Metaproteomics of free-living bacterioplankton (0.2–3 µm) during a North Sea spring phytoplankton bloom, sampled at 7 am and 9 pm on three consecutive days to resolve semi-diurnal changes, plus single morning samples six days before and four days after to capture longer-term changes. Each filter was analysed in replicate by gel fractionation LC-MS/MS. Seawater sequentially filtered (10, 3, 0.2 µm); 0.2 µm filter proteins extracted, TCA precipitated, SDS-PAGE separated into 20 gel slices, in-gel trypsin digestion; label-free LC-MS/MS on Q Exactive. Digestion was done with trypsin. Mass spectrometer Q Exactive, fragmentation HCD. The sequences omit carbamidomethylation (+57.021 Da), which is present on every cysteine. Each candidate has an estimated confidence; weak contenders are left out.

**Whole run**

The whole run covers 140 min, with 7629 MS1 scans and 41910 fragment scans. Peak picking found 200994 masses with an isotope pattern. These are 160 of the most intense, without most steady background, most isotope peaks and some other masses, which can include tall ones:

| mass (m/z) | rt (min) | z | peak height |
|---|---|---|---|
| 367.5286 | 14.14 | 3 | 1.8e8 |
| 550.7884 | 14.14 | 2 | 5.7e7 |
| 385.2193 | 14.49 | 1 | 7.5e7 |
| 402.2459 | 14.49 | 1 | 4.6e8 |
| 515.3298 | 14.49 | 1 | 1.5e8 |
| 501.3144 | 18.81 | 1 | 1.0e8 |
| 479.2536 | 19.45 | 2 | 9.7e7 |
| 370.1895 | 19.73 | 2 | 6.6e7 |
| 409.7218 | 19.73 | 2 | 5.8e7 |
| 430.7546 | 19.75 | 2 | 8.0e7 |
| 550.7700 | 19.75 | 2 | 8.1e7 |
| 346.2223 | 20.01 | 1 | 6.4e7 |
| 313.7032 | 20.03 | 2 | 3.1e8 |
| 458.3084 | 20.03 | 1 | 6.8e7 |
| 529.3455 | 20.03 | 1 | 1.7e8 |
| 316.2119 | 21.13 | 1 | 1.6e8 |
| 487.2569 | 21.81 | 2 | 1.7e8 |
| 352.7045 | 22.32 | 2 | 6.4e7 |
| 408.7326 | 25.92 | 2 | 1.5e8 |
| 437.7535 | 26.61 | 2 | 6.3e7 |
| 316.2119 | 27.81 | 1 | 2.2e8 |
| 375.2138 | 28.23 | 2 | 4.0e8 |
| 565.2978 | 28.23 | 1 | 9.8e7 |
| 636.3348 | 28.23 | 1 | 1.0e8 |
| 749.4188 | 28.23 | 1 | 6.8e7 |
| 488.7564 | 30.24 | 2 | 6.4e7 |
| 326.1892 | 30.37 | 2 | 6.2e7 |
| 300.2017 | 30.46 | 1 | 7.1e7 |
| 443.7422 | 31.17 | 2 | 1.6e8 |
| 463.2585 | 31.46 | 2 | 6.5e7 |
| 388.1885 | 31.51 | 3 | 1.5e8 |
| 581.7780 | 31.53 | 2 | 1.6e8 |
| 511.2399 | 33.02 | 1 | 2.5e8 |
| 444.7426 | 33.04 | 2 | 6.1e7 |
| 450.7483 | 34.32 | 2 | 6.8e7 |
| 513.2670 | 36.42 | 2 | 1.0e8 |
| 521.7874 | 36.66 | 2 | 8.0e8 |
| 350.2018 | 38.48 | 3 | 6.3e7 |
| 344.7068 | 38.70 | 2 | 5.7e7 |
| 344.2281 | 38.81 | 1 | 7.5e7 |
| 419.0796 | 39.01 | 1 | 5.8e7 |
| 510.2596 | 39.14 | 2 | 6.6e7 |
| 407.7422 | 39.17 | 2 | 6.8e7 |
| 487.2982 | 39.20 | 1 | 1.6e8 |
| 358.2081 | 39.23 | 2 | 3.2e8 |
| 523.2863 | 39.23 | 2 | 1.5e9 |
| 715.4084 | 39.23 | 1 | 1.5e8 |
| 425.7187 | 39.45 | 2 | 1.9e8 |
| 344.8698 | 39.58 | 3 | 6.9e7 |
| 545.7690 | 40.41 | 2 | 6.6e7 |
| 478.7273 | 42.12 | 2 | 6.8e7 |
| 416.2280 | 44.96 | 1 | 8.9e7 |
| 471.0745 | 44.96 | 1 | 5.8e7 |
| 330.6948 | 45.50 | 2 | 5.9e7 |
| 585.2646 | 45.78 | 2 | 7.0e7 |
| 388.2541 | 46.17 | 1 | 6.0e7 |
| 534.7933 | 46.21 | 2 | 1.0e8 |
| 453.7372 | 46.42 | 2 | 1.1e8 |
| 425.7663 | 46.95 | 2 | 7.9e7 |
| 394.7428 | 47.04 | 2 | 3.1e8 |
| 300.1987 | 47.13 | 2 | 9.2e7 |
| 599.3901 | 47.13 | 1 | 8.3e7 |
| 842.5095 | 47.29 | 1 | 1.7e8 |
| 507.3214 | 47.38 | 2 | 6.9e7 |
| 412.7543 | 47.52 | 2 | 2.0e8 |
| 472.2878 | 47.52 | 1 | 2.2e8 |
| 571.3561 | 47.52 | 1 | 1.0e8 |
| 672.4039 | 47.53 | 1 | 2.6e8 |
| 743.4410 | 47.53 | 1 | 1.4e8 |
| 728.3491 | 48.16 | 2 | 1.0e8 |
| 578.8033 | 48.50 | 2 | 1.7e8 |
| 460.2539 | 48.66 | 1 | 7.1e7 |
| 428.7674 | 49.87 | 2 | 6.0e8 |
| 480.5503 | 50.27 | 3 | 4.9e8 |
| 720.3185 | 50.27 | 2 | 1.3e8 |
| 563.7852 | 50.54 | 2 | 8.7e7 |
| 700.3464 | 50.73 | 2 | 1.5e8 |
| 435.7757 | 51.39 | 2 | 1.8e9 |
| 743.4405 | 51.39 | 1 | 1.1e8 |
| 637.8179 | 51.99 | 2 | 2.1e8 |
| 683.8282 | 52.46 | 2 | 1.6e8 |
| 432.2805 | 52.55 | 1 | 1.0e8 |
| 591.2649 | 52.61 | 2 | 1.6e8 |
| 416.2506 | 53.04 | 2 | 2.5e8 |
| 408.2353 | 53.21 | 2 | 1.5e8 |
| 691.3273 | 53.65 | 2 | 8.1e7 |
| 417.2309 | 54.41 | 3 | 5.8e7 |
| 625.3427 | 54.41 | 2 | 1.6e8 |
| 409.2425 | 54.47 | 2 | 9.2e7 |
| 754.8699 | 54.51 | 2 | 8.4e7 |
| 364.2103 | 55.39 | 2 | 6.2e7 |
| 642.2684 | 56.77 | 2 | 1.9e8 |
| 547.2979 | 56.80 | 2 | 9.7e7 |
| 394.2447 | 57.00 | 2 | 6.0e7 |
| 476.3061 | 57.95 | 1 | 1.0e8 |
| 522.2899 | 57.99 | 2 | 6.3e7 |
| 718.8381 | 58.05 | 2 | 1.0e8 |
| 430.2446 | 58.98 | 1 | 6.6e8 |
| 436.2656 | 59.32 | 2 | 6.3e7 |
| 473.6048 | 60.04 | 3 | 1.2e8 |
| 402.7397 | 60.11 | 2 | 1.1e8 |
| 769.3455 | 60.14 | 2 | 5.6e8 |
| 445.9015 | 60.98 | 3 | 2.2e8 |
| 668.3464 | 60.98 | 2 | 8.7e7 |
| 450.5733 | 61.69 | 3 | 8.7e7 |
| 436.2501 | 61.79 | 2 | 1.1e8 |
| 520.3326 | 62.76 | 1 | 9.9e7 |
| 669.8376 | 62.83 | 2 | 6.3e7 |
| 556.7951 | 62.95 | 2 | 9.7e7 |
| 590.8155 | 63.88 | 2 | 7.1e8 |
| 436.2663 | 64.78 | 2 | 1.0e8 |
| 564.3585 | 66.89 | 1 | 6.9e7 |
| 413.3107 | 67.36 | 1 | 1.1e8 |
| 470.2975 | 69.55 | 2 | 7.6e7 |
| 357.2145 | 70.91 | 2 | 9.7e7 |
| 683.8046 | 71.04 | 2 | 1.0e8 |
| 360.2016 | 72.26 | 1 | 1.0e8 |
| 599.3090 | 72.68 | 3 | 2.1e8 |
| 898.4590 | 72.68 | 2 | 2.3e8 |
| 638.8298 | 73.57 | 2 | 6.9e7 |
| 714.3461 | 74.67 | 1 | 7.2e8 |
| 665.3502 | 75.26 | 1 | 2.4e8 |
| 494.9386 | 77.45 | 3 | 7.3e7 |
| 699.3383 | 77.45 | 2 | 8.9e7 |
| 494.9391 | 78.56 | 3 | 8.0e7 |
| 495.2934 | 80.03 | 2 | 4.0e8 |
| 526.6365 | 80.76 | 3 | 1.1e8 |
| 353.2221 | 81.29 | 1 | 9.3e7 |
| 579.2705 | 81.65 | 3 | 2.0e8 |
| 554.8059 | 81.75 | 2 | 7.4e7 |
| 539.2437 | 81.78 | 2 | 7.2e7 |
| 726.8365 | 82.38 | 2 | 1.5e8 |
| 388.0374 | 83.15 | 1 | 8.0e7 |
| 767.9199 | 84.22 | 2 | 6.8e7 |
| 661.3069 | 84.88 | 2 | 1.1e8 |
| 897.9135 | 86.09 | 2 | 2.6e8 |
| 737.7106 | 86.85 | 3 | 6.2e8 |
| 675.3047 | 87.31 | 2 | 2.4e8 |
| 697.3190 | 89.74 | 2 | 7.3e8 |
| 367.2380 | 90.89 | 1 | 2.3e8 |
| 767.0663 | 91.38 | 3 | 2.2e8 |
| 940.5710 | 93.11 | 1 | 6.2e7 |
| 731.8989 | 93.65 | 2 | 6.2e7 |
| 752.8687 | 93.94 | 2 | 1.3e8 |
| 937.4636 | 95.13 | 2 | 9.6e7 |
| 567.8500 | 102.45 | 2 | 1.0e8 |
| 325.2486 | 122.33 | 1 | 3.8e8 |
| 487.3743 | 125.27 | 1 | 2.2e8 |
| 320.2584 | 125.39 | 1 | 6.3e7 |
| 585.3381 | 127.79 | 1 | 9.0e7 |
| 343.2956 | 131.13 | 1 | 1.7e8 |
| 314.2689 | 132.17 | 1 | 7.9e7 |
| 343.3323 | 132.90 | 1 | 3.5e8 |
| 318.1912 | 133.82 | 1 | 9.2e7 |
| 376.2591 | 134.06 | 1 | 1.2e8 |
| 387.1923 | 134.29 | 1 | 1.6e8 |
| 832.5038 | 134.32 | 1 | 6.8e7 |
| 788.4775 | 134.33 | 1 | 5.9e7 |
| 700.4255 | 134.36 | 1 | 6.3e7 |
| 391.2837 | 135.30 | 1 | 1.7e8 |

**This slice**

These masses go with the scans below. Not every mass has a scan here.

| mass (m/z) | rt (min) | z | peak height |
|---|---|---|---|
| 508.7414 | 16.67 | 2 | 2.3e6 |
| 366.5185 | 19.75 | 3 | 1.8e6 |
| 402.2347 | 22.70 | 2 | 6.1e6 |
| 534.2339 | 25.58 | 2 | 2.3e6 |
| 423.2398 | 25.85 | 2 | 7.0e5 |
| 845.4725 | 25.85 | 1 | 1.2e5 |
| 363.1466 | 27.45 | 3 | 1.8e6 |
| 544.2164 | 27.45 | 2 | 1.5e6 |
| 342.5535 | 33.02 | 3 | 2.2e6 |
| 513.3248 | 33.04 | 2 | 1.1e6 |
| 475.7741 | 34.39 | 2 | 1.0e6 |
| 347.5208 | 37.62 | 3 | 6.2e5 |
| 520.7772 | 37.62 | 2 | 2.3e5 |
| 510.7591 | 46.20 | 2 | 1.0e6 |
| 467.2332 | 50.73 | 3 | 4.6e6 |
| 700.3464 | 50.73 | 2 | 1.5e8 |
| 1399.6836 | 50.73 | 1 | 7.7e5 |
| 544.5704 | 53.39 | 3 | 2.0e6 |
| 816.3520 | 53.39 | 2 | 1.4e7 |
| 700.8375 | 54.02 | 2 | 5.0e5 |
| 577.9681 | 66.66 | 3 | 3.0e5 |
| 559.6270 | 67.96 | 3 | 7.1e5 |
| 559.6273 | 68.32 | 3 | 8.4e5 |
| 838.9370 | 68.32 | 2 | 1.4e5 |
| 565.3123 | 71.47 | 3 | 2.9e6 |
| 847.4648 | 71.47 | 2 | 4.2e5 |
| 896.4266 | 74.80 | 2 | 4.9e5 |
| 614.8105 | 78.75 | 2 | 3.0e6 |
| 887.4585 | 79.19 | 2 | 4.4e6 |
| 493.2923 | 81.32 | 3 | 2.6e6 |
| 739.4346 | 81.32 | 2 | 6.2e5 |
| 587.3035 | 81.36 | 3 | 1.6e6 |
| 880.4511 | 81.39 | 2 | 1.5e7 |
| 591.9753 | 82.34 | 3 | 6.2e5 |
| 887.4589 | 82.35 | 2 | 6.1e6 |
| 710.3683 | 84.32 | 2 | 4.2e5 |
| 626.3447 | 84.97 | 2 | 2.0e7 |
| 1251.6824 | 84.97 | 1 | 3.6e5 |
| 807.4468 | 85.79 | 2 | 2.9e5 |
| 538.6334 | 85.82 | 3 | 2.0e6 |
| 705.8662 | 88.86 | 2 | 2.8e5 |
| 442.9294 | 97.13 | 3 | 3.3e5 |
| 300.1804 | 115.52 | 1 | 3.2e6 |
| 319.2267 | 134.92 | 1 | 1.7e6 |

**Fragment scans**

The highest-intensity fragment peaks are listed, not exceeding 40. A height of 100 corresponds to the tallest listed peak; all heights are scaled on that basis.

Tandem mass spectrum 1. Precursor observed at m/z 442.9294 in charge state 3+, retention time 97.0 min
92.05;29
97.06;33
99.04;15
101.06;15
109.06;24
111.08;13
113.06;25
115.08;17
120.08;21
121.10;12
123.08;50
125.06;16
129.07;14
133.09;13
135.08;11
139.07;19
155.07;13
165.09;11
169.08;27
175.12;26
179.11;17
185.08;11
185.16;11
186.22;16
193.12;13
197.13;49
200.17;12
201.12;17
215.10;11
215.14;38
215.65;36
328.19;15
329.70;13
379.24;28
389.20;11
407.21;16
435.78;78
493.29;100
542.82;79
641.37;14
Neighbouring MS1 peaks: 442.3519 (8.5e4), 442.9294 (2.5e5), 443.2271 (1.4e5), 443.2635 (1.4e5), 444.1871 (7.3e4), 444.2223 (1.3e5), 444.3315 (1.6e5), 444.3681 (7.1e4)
Likeliest peptide: unknown

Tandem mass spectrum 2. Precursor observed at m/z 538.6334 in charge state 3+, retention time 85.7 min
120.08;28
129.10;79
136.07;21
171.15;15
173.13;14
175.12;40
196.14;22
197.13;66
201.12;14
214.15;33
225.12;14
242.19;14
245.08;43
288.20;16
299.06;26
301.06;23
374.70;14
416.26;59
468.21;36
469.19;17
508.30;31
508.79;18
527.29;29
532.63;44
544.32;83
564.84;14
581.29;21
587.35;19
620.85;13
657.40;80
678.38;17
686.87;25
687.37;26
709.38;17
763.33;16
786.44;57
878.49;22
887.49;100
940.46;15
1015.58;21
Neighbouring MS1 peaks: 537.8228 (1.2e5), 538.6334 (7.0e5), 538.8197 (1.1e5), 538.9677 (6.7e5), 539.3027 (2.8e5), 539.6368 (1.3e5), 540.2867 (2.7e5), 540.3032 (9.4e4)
Likeliest peptide: QLDELKTELQQLR [high, 99%]
Labelled peaks: [(175.12, "y1"), (214.15, "a2"), (225.12, "b2-NH3"), (242.19, "internal-LK"), (245.08, "internal-DE"), (288.20, "y2"), (416.26, "y3"), (468.21, "b4-H2O"), (469.19, "b4-NH3"), (508.30, "y8++"), (527.29, "y4-NH3"), (532.63, "prec-H2O+++"), (544.32, "y4"), (564.84, "y9++"), (581.29, "b5-H2O"), (657.40, "y5"), (686.87, "y11++"), (687.37, "y11++ isotope"), (709.38, "b6-H2O"), (786.44, "y6"), (887.49, "y7"), (940.46, "b8-NH3"), (1015.58, "y8")]

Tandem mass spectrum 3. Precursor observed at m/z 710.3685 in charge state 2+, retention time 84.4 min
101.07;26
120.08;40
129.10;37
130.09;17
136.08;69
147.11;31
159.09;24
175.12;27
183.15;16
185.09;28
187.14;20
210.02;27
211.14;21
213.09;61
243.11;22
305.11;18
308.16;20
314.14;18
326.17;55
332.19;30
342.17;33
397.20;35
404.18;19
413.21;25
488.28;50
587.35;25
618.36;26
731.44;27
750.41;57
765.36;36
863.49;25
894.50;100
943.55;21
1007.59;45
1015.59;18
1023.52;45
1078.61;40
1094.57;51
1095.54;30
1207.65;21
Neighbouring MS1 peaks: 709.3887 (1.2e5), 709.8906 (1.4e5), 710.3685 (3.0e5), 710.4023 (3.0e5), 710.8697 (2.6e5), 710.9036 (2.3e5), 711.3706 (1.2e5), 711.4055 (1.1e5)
Likeliest peptide: DPLACIYVGVGQK [high, 99%]
Labelled peaks: [(101.07, "Imm-Q"), (129.10, "y1-H2O"), (130.09, "y1-NH3"), (136.08, "Imm-Y"), (147.11, "y1"), (183.15, "internal-PL-CO"), (185.09, "a2"), (211.14, "internal-PL"), (213.09, "b2"), (308.16, "b3-H2O"), (326.17, "b3"), (332.19, "y3"), (397.20, "b4"), (488.28, "y5"), (587.35, "y6"), (750.41, "y7"), (863.49, "y8"), (1023.52, "y9"), (1094.57, "y10"), (1207.65, "y11")]
Likely co-fragmented peptide: VNQAIYLLTTGAR, charge 2, m/z 710.40; its peaks: y1 175.12, b3 342.17, b4 413.21, y6 618.36, y7 731.44, y8 894.50, y9 1007.59

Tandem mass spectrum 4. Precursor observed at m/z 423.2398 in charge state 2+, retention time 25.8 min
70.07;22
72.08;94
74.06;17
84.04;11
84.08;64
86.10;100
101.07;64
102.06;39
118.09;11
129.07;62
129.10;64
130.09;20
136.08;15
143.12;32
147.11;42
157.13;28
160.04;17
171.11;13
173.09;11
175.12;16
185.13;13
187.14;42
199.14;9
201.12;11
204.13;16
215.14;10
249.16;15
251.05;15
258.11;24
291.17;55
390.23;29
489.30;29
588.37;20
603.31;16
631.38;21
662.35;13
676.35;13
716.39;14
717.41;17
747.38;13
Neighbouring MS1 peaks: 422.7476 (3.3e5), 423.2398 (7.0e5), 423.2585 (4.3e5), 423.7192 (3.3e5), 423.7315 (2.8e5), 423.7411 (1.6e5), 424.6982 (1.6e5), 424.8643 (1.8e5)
Likeliest peptide: GAEVVVSGK [high, 99%]
Labelled peaks: [(72.08, "Imm-V"), (84.04, "Imm-E-H2O"), (84.08, "Imm-K-NH3"), (101.07, "a2"), (102.06, "Imm-E"), (129.07, "b2"), (129.10, "y1-H2O"), (130.09, "y1-NH3"), (147.11, "y1"), (199.14, "internal-VV"), (204.13, "y2"), (258.11, "b3"), (291.17, "y3"), (390.23, "y4"), (489.30, "y5"), (588.37, "y6"), (717.41, "y7")]

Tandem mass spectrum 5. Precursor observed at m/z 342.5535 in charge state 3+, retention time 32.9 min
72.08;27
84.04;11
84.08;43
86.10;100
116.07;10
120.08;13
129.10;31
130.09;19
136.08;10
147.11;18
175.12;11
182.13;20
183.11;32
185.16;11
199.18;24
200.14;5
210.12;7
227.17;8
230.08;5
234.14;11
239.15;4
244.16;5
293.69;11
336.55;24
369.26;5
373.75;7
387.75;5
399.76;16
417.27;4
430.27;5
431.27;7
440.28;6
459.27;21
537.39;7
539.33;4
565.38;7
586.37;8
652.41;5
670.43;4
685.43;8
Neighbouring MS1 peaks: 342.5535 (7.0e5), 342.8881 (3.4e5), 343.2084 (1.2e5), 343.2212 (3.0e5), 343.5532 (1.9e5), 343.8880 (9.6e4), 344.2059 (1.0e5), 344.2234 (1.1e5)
Likeliest peptide: QVLVRPVSK [high, 99%]
Labelled peaks: [(72.08, "Imm-V"), (84.04, "Imm-Q-NH3"), (84.08, "Imm-K-NH3"), (86.10, "Imm-L/I"), (129.10, "y1-H2O"), (130.09, "y1-NH3"), (147.11, "y1"), (200.14, "a2"), (210.12, "b2-H2O"), (234.14, "y2"), (293.69, "y5++"), (336.55, "prec-H2O+++"), (369.26, "internal-LVR"), (387.75, "b7-H2O++"), (399.76, "y7++"), (430.27, "y4"), (431.27, "b8-H2O++"), (440.28, "b8++"), (586.37, "y5"), (685.43, "y6")]

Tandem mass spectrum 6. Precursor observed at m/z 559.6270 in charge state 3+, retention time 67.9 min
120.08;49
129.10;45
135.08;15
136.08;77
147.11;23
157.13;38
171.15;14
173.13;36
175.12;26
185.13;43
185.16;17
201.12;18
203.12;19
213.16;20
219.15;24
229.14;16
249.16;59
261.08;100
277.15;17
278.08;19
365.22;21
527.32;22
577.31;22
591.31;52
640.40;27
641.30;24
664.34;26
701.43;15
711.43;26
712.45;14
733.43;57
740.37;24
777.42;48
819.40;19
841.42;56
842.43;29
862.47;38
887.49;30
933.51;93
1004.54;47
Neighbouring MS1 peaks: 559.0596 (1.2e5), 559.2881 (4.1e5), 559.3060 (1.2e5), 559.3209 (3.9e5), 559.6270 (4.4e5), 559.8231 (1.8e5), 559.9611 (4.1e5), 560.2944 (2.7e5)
Likeliest peptide: KVLADLAM(+15.99)NNPEAFK [high, 99%]
Labelled peaks: [(120.08, "Imm-F"), (129.10, "y1-H2O"), (147.11, "y1"), (277.15, "y2-NH3"), (365.22, "y3"), (527.32, "b5"), (591.31, "y5"), (640.40, "b6"), (711.43, "b7"), (819.40, "y7")]

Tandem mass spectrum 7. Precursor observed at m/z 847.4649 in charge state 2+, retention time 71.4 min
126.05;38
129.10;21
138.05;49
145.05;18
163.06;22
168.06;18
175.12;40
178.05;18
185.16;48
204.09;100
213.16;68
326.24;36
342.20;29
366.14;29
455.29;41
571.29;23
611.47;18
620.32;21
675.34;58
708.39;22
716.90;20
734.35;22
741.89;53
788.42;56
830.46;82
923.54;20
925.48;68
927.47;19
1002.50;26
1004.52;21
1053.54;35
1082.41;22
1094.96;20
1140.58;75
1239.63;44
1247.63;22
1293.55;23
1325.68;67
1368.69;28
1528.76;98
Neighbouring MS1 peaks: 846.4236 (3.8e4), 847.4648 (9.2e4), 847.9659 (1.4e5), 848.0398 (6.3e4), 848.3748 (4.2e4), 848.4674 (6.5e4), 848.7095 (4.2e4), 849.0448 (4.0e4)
Likeliest peptide: LVLEVQSHIGENTVR [fairly high, 95%]
Labelled peaks: [(175.12, "y1"), (185.16, "a2"), (213.16, "b2"), (326.24, "b3"), (342.20, "internal-VLE"), (455.29, "b4"), (620.32, "y11++"), (675.34, "y6"), (788.42, "y7"), (925.48, "y8"), (1140.58, "y10"), (1239.63, "y11"), (1368.69, "y12")]

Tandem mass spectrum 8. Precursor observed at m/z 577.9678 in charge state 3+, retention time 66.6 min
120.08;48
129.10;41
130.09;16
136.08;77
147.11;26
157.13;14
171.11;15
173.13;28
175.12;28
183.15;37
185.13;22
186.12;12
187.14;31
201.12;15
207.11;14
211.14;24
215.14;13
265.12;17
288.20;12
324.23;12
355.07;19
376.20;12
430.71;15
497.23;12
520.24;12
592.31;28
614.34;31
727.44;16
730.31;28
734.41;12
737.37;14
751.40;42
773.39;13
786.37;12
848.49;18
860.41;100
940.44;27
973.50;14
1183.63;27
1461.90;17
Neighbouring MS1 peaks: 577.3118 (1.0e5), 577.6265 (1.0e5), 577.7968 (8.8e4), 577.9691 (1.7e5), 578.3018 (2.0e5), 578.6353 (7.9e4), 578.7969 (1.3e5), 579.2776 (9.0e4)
Likeliest peptide: LGTYNPLLPKDSEER [fairly high, 90%]
Labelled peaks: [(136.08, "Imm-Y"), (171.11, "b2"), (175.12, "y1"), (324.23, "internal-PLL"), (430.71, "y7++"), (520.24, "y4"), (592.31, "y10++"), (860.41, "y7"), (973.50, "y8"), (1183.63, "y10")]

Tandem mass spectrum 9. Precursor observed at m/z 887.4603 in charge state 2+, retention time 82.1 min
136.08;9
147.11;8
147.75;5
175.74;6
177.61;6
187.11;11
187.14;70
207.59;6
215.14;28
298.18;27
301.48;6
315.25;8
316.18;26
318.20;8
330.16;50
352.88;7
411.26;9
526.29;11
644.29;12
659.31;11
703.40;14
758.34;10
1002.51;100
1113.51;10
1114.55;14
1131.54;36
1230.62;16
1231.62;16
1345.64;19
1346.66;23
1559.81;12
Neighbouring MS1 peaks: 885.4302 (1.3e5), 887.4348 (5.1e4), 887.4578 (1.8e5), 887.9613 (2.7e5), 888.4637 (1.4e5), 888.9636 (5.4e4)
Likeliest peptide: none found

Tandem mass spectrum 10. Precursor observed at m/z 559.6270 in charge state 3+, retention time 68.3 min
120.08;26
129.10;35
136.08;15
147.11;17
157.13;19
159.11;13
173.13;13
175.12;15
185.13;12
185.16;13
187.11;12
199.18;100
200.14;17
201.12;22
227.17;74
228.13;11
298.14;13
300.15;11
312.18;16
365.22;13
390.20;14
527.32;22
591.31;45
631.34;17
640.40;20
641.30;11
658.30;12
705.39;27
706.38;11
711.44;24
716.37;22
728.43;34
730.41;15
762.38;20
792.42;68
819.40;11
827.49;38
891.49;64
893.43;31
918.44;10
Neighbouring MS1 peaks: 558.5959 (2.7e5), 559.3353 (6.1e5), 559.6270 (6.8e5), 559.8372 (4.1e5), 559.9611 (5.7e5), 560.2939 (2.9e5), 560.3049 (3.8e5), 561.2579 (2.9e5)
The same precursor as scan 6 and at about the same time. The peaks in common include scan 6's b5, b6, b7, y1, y3, y5 and y7.
Likeliest peptide: KVLADLAM(+15.99)NNPEAFK [high, 99%]
Labelled peaks: [(120.08, "Imm-F"), (129.10, "y1-H2O"), (147.11, "y1"), (365.22, "y3"), (527.32, "b5"), (591.31, "y5"), (640.40, "b6"), (711.44, "b7"), (819.40, "y7")]

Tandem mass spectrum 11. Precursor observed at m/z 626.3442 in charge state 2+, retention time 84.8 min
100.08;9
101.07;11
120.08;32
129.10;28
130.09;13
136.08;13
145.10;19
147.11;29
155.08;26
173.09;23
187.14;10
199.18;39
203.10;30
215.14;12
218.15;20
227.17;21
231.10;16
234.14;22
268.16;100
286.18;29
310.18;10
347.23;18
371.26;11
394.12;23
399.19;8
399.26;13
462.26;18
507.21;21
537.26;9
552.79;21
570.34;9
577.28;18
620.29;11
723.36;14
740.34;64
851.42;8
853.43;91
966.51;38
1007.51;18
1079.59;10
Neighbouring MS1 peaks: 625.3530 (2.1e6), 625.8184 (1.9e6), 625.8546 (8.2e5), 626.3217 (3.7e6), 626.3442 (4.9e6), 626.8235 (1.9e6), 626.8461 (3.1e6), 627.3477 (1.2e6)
Likeliest peptide: ATLIIYDDLSK [high, 99%]
Labelled peaks: [(129.10, "y1-H2O"), (130.09, "y1-NH3"), (136.08, "Imm-Y"), (145.10, "a2"), (147.11, "y1"), (155.08, "b2-H2O"), (173.09, "b2"), (187.14, "internal-TL-CO"), (199.18, "internal-LI-CO"), (215.14, "internal-TL"), (227.17, "internal-LI"), (234.14, "y2"), (268.16, "b3-H2O"), (286.18, "b3"), (347.23, "y3"), (371.26, "a4"), (394.12, "internal-YDD"), (399.26, "b4"), (462.26, "y4"), (507.21, "internal-IYDD"), (577.28, "y5"), (740.34, "y6"), (853.43, "y7"), (966.51, "y8"), (1079.59, "y9")]

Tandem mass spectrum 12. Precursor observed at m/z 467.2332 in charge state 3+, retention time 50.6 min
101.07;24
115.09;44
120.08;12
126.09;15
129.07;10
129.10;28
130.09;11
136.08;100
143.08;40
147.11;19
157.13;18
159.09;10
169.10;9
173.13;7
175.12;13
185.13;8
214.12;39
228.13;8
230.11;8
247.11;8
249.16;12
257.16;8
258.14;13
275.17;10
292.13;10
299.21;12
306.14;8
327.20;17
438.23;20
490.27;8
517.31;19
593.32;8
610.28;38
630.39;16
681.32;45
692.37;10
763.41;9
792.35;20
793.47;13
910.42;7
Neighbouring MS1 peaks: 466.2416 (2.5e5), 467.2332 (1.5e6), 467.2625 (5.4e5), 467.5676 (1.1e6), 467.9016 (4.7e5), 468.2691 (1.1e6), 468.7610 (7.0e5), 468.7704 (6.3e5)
Likeliest peptide: AAALYTQAGDYQK [high, 99%]
Labelled peaks: [(101.07, "Imm-Q"), (115.09, "a2"), (129.07, "internal-AG"), (129.10, "y1-H2O"), (130.09, "y1-NH3"), (136.08, "Imm-Y"), (143.08, "b2"), (147.11, "y1"), (157.13, "internal-AL-CO"), (185.13, "internal-AL"), (214.12, "b3"), (230.11, "internal-TQ"), (257.16, "y2-H2O"), (258.14, "y2-NH3"), (275.17, "y2"), (292.13, "internal-YQ"), (299.21, "a4"), (327.20, "b4"), (438.23, "y3"), (490.27, "b5"), (610.28, "y5"), (681.32, "y6"), (792.35, "y7-NH3"), (910.42, "y8")]

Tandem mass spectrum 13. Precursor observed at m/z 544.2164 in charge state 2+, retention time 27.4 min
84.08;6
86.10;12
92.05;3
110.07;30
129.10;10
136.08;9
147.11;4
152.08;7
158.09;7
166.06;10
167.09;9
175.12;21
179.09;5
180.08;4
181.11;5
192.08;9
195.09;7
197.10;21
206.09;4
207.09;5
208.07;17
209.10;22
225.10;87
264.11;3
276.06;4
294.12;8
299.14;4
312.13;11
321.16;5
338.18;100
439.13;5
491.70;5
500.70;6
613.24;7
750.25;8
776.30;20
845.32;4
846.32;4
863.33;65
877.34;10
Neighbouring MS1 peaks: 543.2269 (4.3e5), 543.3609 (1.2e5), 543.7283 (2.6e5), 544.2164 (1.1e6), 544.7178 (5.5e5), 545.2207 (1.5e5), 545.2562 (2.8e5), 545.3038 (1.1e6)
Likeliest peptide: SHSYCDYR [high, 99%]
Labelled peaks: [(110.07, "Imm-H"), (136.08, "Imm-Y"), (158.09, "y1-NH3"), (175.12, "y1"), (197.10, "a2"), (207.09, "b2-H2O"), (225.10, "b2"), (276.06, "internal-CD"), (294.12, "b3-H2O"), (312.13, "b3"), (321.16, "y2-NH3"), (338.18, "y2"), (439.13, "internal-YCD"), (491.70, "y7-H2O++"), (500.70, "y7++"), (613.24, "y4"), (750.25, "b6"), (776.30, "y5"), (845.32, "y6-H2O"), (846.32, "y6-H2O isotope"), (863.33, "y6")]

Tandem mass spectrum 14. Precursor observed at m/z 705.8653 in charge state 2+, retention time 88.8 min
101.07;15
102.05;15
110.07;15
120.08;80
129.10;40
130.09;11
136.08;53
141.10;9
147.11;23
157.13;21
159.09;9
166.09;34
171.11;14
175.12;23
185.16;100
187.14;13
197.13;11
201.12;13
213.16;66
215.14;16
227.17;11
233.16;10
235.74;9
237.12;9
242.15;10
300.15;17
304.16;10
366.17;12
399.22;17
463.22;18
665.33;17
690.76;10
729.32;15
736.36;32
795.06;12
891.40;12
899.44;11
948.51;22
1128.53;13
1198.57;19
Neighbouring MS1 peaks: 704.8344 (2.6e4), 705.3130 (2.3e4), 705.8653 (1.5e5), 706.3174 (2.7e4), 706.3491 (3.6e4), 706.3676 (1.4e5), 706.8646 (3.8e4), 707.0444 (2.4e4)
Likeliest peptide: VLADLAVHEPEAF [high, 99%]
Labelled peaks: [(102.05, "Imm-E"), (110.07, "Imm-H"), (120.08, "Imm-F"), (166.09, "y1"), (171.11, "internal-AV"), (185.16, "a2"), (213.16, "b2"), (237.12, "y2"), (300.15, "internal-LAD"), (366.17, "internal-VHE"), (399.22, "b4"), (463.22, "y4"), (729.32, "y6"), (948.51, "b9"), (1198.57, "y11")]

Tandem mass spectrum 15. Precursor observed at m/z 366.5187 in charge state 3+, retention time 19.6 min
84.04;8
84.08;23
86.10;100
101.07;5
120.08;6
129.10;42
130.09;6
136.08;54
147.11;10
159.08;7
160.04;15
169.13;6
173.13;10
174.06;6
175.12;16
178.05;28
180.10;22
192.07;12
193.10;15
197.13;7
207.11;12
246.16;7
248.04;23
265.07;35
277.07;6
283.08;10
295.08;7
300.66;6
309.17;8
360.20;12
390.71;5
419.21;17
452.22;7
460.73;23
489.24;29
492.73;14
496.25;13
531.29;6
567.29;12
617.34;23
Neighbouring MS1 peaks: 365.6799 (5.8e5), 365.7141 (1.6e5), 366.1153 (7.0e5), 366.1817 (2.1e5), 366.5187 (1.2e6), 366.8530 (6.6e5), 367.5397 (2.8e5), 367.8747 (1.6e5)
Likeliest peptide: M(+15.99)LGYKNAER [medium, 80%]
Labelled peaks: [(84.04, "Imm-E-H2O"), (84.08, "Imm-K-NH3"), (86.10, "Imm-L/I"), (136.08, "Imm-Y"), (175.12, "y1"), (197.13, "b2-CH4SO"), (300.66, "y5-NH3++"), (309.17, "y5++"), (390.71, "y6++"), (419.21, "y7++"), (489.24, "y4"), (617.34, "y5")]

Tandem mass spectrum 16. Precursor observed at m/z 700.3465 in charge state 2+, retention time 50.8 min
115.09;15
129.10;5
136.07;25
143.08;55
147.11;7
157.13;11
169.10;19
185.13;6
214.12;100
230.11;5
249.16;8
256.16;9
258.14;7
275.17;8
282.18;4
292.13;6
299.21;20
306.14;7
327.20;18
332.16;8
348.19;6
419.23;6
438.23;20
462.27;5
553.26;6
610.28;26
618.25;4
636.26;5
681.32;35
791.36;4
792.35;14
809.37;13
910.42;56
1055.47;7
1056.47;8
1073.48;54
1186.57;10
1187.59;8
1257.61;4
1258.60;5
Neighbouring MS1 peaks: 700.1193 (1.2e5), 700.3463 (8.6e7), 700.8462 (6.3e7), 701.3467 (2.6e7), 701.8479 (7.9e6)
The same neutral mass as scan 12, in a different charge state and at about the same time. The peaks in common include scan 12's b3, b4, y1, y2, y3, y5, y6 and y8.
Likeliest peptide: AAALYTQAGDYQK [high, 99%]
Labelled peaks: [(115.09, "a2"), (129.10, "y1-H2O"), (136.07, "Imm-Y"), (143.08, "b2"), (147.11, "y1"), (157.13, "internal-AL-CO"), (185.13, "internal-AL"), (214.12, "b3"), (230.11, "internal-TQ"), (256.16, "internal-AAL"), (258.14, "y2-NH3"), (275.17, "y2"), (292.13, "internal-YQ"), (299.21, "a4"), (327.20, "b4"), (332.16, "y6-H2O++"), (348.19, "internal-ALY"), (419.23, "internal-AALY"), (438.23, "y3"), (553.26, "y4"), (610.28, "y5"), (681.32, "y6"), (791.36, "y7-H2O"), (792.35, "y7-NH3"), (809.37, "y7"), (910.42, "y8"), (1055.47, "y9-H2O"), (1056.47, "y9-H2O isotope"), (1073.48, "y9"), (1186.57, "y10"), (1257.61, "y11"), (1258.60, "y11 isotope")]

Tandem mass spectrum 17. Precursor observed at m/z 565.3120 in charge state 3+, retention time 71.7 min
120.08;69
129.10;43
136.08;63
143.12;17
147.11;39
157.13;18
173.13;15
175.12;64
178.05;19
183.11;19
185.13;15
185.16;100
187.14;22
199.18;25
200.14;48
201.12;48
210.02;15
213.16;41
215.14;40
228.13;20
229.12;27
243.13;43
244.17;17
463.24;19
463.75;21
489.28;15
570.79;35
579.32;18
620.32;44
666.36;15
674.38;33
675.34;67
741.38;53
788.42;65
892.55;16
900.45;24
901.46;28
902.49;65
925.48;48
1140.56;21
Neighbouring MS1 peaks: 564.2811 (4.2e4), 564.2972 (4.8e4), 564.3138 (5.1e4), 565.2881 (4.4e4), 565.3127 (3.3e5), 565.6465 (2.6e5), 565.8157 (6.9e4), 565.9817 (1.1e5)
Same neutral mass as scan 7, at another charge and at about the same time. Shared peaks include scan 7's b2, y1, y6, y7, y8, y10 and y11++.
Likeliest peptide: LVLEVQSHIGENTVR [high, 99%]
Labelled peaks: [(173.13, "internal-TV-CO"), (175.12, "y1"), (183.11, "internal-TV-H2O"), (185.16, "a2"), (200.14, "internal-VQ-CO"), (201.12, "internal-TV"), (213.16, "b2"), (215.14, "internal-LE-CO"), (228.13, "internal-VQ"), (229.12, "internal-EV"), (243.13, "internal-LE"), (463.24, "y8++"), (463.75, "y8++ isotope"), (489.28, "y4"), (570.79, "y10++"), (620.32, "y11++"), (675.34, "y6"), (741.38, "y13++"), (788.42, "y7"), (925.48, "y8"), (1140.56, "y10")]

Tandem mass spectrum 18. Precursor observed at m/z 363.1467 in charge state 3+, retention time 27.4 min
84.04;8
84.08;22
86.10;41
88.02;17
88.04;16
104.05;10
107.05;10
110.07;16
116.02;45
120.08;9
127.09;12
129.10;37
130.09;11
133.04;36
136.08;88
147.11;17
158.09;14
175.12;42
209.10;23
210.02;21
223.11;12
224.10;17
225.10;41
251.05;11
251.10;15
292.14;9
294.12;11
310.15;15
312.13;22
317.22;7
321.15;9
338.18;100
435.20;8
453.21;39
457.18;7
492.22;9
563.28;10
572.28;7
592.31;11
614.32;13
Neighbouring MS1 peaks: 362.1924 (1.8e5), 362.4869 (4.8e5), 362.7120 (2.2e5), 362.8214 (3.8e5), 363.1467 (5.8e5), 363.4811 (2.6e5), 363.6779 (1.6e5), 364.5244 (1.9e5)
Same neutral mass as scan 13, at another charge and at about the same time. The peaks in common include that scan's b2, b3, y1 and y2.
Likeliest peptide: SHSYCDYR [high, 98%]
Labelled peaks: [(88.04, "Imm-D"), (110.07, "Imm-H"), (133.04, "Imm-C(cam)"), (136.08, "Imm-Y"), (158.09, "y1-NH3"), (175.12, "y1"), (225.10, "b2"), (251.10, "internal-SY"), (294.12, "b3-H2O"), (312.13, "b3"), (321.15, "y2-NH3"), (338.18, "y2"), (435.20, "y3-H2O"), (453.21, "y3"), (457.18, "b4-H2O")]

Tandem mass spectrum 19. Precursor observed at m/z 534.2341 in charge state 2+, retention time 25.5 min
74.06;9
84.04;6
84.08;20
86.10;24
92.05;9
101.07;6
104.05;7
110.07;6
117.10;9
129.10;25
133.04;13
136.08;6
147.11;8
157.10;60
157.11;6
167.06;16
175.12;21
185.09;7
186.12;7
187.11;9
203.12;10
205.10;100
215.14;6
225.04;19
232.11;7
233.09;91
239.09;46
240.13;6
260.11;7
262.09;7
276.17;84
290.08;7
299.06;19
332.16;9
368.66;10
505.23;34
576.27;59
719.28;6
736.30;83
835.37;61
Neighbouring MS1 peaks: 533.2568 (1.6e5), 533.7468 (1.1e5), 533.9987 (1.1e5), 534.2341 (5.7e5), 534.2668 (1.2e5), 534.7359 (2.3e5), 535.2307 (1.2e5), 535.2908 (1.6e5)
Likeliest peptide: TMVCAGGDTR [high, 99%]
Labelled peaks: [(74.06, "a1"), (104.05, "Imm-M"), (133.04, "Imm-C(cam)"), (157.11, "y1-H2O"), (175.12, "y1"), (205.10, "a2"), (232.11, "internal-VC-CO"), (233.09, "b2"), (260.11, "internal-VC"), (276.17, "y2"), (332.16, "b3"), (368.66, "y7++"), (505.23, "y5"), (576.27, "y6"), (719.28, "y7-NH3"), (736.30, "y7"), (835.37, "y8")]

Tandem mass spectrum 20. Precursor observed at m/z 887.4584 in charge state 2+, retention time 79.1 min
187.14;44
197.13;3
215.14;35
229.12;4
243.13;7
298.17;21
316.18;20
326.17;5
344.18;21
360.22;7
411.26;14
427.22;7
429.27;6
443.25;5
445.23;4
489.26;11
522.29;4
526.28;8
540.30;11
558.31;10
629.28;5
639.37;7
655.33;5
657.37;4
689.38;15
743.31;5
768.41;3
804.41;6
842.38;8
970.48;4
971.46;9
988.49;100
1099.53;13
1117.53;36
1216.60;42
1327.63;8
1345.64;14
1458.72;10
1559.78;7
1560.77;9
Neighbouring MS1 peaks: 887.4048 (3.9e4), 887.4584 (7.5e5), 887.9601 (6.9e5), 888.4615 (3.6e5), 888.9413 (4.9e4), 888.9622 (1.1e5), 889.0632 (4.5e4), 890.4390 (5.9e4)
Likeliest peptide: not identified

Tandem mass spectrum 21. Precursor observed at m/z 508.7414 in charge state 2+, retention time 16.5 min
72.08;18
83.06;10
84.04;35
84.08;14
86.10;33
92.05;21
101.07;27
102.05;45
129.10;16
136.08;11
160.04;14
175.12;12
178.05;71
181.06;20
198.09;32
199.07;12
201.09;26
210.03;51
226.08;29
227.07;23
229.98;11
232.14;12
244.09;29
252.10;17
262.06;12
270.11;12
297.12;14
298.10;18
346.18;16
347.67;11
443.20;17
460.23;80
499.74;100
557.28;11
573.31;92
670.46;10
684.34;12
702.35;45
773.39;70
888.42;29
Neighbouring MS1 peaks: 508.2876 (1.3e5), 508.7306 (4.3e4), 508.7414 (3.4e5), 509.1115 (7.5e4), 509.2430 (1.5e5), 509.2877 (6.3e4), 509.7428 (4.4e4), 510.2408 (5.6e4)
Likeliest peptide: QDAELNNGR [high, 99%]
Labelled peaks: [(84.04, "Imm-E-H2O"), (86.10, "Imm-L/I"), (101.07, "a1"), (102.05, "Imm-E"), (175.12, "y1"), (201.09, "internal-AE"), (226.08, "b2-H2O"), (227.07, "b2-NH3"), (232.14, "y2"), (244.09, "b2"), (297.12, "b3-H2O"), (298.10, "b3-NH3"), (346.18, "y3"), (443.20, "y4-NH3"), (460.23, "y4"), (499.74, "prec-H2O++"), (573.31, "y5"), (684.34, "y6-H2O"), (702.35, "y6"), (773.39, "y7"), (888.42, "y8")]

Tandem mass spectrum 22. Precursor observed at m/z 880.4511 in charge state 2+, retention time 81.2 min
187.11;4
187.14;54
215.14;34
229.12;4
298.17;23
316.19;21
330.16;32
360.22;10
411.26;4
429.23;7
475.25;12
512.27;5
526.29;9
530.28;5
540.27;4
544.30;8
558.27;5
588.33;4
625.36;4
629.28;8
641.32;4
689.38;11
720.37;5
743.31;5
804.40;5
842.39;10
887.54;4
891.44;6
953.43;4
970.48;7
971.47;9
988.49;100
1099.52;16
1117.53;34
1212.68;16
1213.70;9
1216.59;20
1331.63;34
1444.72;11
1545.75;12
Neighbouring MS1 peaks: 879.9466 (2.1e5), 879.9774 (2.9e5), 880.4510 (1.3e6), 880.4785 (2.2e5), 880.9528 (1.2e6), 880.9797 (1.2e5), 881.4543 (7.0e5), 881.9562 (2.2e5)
Likeliest peptide: TITLDVEPSDTIDNVK [high, 99%]
Labelled peaks: [(187.14, "a2"), (215.14, "b2"), (229.12, "internal-LD"), (298.17, "b3-H2O"), (316.19, "b3"), (330.16, "internal-TLD"), (360.22, "y3"), (411.26, "b4-H2O"), (475.25, "y4"), (526.29, "b5-H2O"), (544.30, "b5"), (588.33, "y5"), (625.36, "b6-H2O"), (629.28, "internal-PSDTID"), (689.38, "y6"), (804.40, "y7"), (891.44, "y8"), (970.48, "y9-H2O"), (971.47, "y9-NH3"), (988.49, "y9"), (1099.52, "y10-H2O"), (1117.53, "y10"), (1216.59, "y11"), (1331.63, "y12"), (1444.72, "y13"), (1545.75, "y14")]

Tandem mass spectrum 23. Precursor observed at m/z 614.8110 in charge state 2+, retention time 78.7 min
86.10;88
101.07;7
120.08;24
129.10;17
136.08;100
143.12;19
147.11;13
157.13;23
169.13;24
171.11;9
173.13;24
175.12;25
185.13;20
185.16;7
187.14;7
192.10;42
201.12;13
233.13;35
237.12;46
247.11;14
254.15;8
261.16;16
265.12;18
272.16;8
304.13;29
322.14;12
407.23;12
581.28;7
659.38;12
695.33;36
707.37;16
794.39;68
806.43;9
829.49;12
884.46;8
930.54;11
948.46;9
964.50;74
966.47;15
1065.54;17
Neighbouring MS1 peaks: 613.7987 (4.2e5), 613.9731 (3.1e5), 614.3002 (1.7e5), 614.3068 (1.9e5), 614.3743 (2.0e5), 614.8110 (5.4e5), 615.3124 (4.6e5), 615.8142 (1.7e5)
Likeliest peptide: YTGIVNCFVR [high, 99%]
Labelled peaks: [(86.10, "Imm-L/I"), (120.08, "Imm-F"), (136.08, "Imm-Y"), (143.12, "internal-GI-CO"), (171.11, "internal-GI"), (175.12, "y1"), (237.12, "a2"), (247.11, "b2-H2O"), (254.15, "internal-TGI-H2O"), (265.12, "b2"), (272.16, "internal-TGI"), (304.13, "b3-H2O"), (322.14, "b3"), (581.28, "y4"), (695.33, "y5"), (794.39, "y6"), (964.50, "y8"), (1065.54, "y9")]

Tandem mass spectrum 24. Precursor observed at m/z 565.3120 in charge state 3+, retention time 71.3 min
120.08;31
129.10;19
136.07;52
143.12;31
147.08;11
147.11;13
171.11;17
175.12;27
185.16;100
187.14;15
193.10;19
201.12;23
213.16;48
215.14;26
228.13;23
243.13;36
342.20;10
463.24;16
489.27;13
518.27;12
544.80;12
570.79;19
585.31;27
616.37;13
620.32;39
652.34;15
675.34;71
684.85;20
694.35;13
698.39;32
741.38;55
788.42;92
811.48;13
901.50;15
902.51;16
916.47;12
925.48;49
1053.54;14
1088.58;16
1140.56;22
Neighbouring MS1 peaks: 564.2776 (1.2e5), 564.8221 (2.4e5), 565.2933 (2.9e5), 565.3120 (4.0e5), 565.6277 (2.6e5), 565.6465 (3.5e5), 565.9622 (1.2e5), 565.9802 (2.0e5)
Same precursor as scan 17 and at about the same time. Shared peaks include that scan's y6, y7, y8, y8++, y10, y10++, y11++ and y13++.
Likeliest peptide: LVLEVQSHIGENTVR [high, 98%]
Labelled peaks: [(143.12, "internal-IG-CO"), (171.11, "internal-IG"), (175.12, "y1"), (185.16, "a2"), (201.12, "internal-TV"), (213.16, "b2"), (215.14, "internal-LE-CO"), (228.13, "internal-VQ"), (243.13, "internal-LE"), (342.20, "internal-VLE"), (463.24, "y8++"), (489.27, "y4"), (570.79, "y10++"), (620.32, "y11++"), (675.34, "y6"), (684.85, "y12++"), (741.38, "y13++"), (788.42, "y7"), (925.48, "y8"), (1140.56, "y10")]

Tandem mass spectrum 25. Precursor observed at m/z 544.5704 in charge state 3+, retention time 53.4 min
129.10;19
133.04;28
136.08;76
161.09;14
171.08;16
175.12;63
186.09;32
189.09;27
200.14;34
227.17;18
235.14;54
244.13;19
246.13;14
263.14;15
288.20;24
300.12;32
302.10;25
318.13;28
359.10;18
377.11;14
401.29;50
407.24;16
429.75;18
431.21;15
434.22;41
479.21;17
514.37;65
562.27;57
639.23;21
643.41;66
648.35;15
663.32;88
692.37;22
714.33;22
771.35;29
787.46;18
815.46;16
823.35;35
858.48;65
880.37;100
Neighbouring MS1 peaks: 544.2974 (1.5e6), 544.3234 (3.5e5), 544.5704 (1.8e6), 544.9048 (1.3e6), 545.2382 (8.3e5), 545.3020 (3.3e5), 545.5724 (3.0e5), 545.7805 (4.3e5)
Likeliest peptide: VYDTCIGCTQCVR [high, 99%]
Labelled peaks: [(133.04, "Imm-C(cam)"), (136.08, "Imm-Y"), (175.12, "y1"), (235.14, "a2"), (263.14, "b2"), (359.10, "internal-DTC-H2O"), (377.11, "internal-DTC"), (434.22, "y3"), (479.21, "b4"), (562.27, "y4"), (663.32, "y5"), (823.35, "y6"), (880.37, "y7")]

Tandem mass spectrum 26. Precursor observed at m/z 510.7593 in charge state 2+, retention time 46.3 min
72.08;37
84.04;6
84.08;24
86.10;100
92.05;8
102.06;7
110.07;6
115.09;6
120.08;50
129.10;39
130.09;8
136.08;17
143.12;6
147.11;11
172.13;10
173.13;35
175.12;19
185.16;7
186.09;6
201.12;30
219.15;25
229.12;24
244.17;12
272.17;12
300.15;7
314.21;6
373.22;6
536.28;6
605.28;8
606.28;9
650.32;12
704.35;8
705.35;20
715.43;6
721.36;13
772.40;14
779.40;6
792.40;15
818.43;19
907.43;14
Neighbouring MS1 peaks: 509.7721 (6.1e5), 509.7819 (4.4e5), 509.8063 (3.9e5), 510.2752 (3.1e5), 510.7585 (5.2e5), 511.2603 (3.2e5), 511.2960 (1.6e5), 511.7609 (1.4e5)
Likeliest peptide: LDAANYTPR [high, 99%]
Labelled peaks: [(86.10, "Imm-L/I"), (136.08, "Imm-Y"), (175.12, "y1"), (186.09, "internal-AN"), (201.12, "a2"), (229.12, "b2"), (272.17, "y2"), (300.15, "b3"), (373.22, "y3"), (536.28, "y4"), (650.32, "y5"), (721.36, "y6"), (792.40, "y7"), (907.43, "y8")]

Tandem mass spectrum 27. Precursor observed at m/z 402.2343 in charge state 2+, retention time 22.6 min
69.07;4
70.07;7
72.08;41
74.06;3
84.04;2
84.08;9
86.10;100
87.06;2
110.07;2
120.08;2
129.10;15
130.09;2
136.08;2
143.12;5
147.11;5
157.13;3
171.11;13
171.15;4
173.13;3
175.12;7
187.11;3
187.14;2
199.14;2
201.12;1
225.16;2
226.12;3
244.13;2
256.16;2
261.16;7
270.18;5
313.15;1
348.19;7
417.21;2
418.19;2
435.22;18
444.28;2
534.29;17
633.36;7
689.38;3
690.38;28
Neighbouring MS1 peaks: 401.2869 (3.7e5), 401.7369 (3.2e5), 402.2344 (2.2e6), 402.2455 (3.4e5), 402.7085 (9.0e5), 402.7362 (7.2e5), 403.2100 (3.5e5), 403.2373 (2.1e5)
Likeliest peptide: IGVVSSNK [high, 99%]
Labelled peaks: [(72.08, "Imm-V"), (84.08, "Imm-K-NH3"), (86.10, "Imm-L/I"), (87.06, "Imm-N"), (129.10, "y1-H2O"), (130.09, "y1-NH3"), (143.12, "a2"), (147.11, "y1"), (171.11, "b2"), (171.15, "internal-VV-CO"), (187.11, "internal-VS"), (199.14, "internal-VV"), (244.13, "y2-NH3"), (256.16, "internal-GVV"), (261.16, "y2"), (270.18, "b3"), (348.19, "y3"), (417.21, "y4-H2O"), (418.19, "y4-NH3"), (435.22, "y4"), (534.29, "y5"), (633.36, "y6"), (690.38, "y7")]

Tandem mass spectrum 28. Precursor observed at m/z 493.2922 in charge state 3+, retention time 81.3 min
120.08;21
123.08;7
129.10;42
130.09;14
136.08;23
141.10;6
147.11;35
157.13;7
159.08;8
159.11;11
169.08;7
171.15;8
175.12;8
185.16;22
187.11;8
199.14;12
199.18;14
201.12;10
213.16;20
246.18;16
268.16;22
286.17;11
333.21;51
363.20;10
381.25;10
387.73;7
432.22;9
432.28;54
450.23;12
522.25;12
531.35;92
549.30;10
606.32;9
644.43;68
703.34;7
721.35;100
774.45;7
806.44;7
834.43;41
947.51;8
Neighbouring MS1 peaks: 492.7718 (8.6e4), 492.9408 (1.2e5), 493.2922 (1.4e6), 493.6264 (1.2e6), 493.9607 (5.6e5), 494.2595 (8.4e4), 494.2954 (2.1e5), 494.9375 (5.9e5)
Likeliest peptide: KYASVGDIIVVSVK [high, 99%]
Labelled peaks: [(129.10, "y1-H2O"), (130.09, "y1-NH3"), (136.08, "Imm-Y"), (147.11, "y1"), (159.08, "internal-AS"), (159.11, "internal-SV-CO"), (171.15, "internal-VV-CO"), (185.16, "internal-IV-CO"), (187.11, "internal-SV"), (199.14, "internal-VV"), (213.16, "internal-IV"), (246.18, "y2"), (268.16, "internal-VVS-H2O"), (286.17, "internal-VVS"), (333.21, "y3"), (363.20, "b3"), (432.22, "b4-H2O"), (432.28, "y4"), (450.23, "b4"), (531.35, "y5"), (549.30, "b5"), (606.32, "b6"), (644.43, "y6"), (703.34, "b7-H2O"), (721.35, "b7"), (806.44, "a8"), (834.43, "b8"), (947.51, "b9")]

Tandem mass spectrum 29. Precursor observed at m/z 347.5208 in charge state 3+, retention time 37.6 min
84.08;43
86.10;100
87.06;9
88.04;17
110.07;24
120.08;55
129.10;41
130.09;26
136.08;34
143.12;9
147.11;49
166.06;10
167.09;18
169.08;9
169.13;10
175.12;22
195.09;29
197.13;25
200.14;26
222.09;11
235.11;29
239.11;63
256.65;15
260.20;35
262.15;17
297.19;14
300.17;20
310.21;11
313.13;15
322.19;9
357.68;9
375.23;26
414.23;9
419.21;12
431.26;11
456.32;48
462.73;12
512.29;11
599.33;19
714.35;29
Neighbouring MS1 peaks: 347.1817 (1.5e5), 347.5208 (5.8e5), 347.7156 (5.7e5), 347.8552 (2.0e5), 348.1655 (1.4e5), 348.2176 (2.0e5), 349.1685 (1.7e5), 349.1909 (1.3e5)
Likeliest peptide: VNLDSHISR [high, 99%]
Labelled peaks: [(86.10, "Imm-L/I"), (87.06, "Imm-N"), (88.04, "Imm-D"), (110.07, "Imm-H"), (175.12, "y1"), (256.65, "y4++"), (262.15, "y2"), (300.17, "y5++"), (357.68, "y6++"), (375.23, "y3"), (462.73, "y8-NH3++"), (512.29, "y4"), (599.33, "y5"), (714.35, "y6")]

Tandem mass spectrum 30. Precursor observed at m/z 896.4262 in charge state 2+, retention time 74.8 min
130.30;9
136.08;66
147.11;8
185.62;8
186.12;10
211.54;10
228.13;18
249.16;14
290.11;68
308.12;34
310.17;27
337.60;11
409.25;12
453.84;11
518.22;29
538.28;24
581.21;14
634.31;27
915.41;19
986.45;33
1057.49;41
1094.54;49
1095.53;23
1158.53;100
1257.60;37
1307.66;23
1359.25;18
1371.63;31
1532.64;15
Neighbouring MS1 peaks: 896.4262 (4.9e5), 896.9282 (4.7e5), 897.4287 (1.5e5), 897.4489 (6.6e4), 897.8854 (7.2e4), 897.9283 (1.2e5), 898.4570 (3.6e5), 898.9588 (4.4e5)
Likeliest peptide: GSYLNVTAATM(+15.99)EEVYK [high, 99%]
Labelled peaks: [(136.08, "Imm-Y"), (147.11, "y1"), (228.13, "internal-LN"), (290.11, "b3-H2O"), (308.12, "b3"), (310.17, "y2"), (409.25, "y3"), (518.22, "b5-NH3"), (538.28, "y4"), (634.31, "b6"), (915.41, "y7"), (986.45, "y8"), (1057.49, "y9"), (1158.53, "y10"), (1257.60, "y11"), (1371.63, "y12")]

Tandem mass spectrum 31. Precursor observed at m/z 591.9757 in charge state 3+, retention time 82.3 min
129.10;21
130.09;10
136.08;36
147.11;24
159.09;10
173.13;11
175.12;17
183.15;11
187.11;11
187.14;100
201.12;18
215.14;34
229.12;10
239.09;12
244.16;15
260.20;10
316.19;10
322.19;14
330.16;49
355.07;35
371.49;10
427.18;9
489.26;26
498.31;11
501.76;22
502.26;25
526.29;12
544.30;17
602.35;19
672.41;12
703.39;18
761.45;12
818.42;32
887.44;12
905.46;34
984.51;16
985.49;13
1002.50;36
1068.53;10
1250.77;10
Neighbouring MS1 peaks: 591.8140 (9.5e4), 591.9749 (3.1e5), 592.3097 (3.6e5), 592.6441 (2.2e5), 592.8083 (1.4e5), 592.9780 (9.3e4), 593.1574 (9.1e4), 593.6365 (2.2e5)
Likeliest peptide: not identified

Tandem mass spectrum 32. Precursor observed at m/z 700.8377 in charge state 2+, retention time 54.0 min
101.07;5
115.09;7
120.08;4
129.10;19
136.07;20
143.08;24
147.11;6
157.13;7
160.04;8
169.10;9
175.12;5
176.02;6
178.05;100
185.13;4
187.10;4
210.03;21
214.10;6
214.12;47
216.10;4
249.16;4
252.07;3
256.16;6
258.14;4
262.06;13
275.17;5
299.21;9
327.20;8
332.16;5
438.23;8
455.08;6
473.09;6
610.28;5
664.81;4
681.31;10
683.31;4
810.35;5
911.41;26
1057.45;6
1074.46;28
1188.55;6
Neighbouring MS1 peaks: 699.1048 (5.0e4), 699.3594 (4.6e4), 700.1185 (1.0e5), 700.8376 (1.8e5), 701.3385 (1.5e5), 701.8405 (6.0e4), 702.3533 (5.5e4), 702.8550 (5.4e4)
Relative to scan 16, the neutral mass is about 0.98 Da heavier. Recurring here: scan 16's b2, b3, b4, y1, y2, y3, y5 and y6. Moved by the same mass: scan 16's y7 to 810.35, y8 to 911.41, y9 to 1074.46.
Likeliest peptide: AAALYTQ(+0.98)AGDYQK [high, 99%]
Labelled peaks: [(101.07, "Imm-Q"), (115.09, "a2"), (129.10, "y1-H2O"), (136.07, "Imm-Y"), (143.08, "b2"), (147.11, "y1"), (157.13, "internal-AL-CO"), (185.13, "internal-AL"), (214.12, "b3"), (256.16, "internal-AAL"), (258.14, "y2-NH3"), (275.17, "y2"), (299.21, "a4"), (327.20, "b4"), (332.16, "y6-H2O++"), (438.23, "y3"), (610.28, "y5"), (681.31, "y6"), (810.35, "y7"), (911.41, "y8"), (1057.45, "y9-NH3"), (1074.46, "y9")]

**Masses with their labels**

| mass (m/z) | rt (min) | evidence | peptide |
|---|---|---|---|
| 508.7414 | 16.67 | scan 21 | QDAELNNGR |
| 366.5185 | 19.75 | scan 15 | M(+15.99)LGYKNAER (uncertain) |
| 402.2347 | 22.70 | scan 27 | IGVVSSNK |
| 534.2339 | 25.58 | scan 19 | TMVCAGGDTR |
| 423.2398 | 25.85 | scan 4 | GAEVVVSGK |
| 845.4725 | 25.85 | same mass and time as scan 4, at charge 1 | GAEVVVSGK |
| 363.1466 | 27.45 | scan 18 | SHSYCDYR |
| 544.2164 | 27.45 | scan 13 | SHSYCDYR |
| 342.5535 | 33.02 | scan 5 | QVLVRPVSK |
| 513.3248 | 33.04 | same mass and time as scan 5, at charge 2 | QVLVRPVSK |
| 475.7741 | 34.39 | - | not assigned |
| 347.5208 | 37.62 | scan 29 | VNLDSHISR |
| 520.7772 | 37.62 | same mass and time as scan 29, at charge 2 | VNLDSHISR |
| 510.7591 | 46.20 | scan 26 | LDAANYTPR |
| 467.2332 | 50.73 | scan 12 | AAALYTQAGDYQK |
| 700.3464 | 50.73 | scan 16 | AAALYTQAGDYQK |
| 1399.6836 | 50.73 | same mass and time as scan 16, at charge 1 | AAALYTQAGDYQK |
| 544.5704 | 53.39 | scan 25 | VYDTCIGCTQCVR |
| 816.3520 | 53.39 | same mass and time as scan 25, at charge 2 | VYDTCIGCTQCVR |
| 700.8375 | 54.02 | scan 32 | AAALYTQ(+0.98)AGDYQK |
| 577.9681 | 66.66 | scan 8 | LGTYNPLLPKDSEER |
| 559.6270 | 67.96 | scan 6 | KVLADLAM(+15.99)NNPEAFK |
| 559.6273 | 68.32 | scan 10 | KVLADLAM(+15.99)NNPEAFK |
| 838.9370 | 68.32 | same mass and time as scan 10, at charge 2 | KVLADLAM(+15.99)NNPEAFK |
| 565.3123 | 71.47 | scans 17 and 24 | LVLEVQSHIGENTVR |
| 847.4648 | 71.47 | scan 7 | LVLEVQSHIGENTVR |
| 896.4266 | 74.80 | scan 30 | GSYLNVTAATM(+15.99)EEVYK |
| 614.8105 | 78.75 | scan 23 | YTGIVNCFVR |
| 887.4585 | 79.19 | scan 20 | not assigned |
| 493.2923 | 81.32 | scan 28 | KYASVGDIIVVSVK |
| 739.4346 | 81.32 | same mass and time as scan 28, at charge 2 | KYASVGDIIVVSVK |
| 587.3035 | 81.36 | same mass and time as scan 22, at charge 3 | TITLDVEPSDTIDNVK |
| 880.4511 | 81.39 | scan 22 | TITLDVEPSDTIDNVK |
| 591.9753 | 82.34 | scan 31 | not assigned |
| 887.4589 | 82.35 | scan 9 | not assigned |
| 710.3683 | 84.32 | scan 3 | DPLACIYVGVGQK |
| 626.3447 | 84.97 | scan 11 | ATLIIYDDLSK |
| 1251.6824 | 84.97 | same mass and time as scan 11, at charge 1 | ATLIIYDDLSK |
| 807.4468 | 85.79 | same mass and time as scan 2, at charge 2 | QLDELKTELQQLR |
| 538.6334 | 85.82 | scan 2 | QLDELKTELQQLR |
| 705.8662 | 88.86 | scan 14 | VLADLAVHEPEAF |
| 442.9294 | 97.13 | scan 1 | not assigned |
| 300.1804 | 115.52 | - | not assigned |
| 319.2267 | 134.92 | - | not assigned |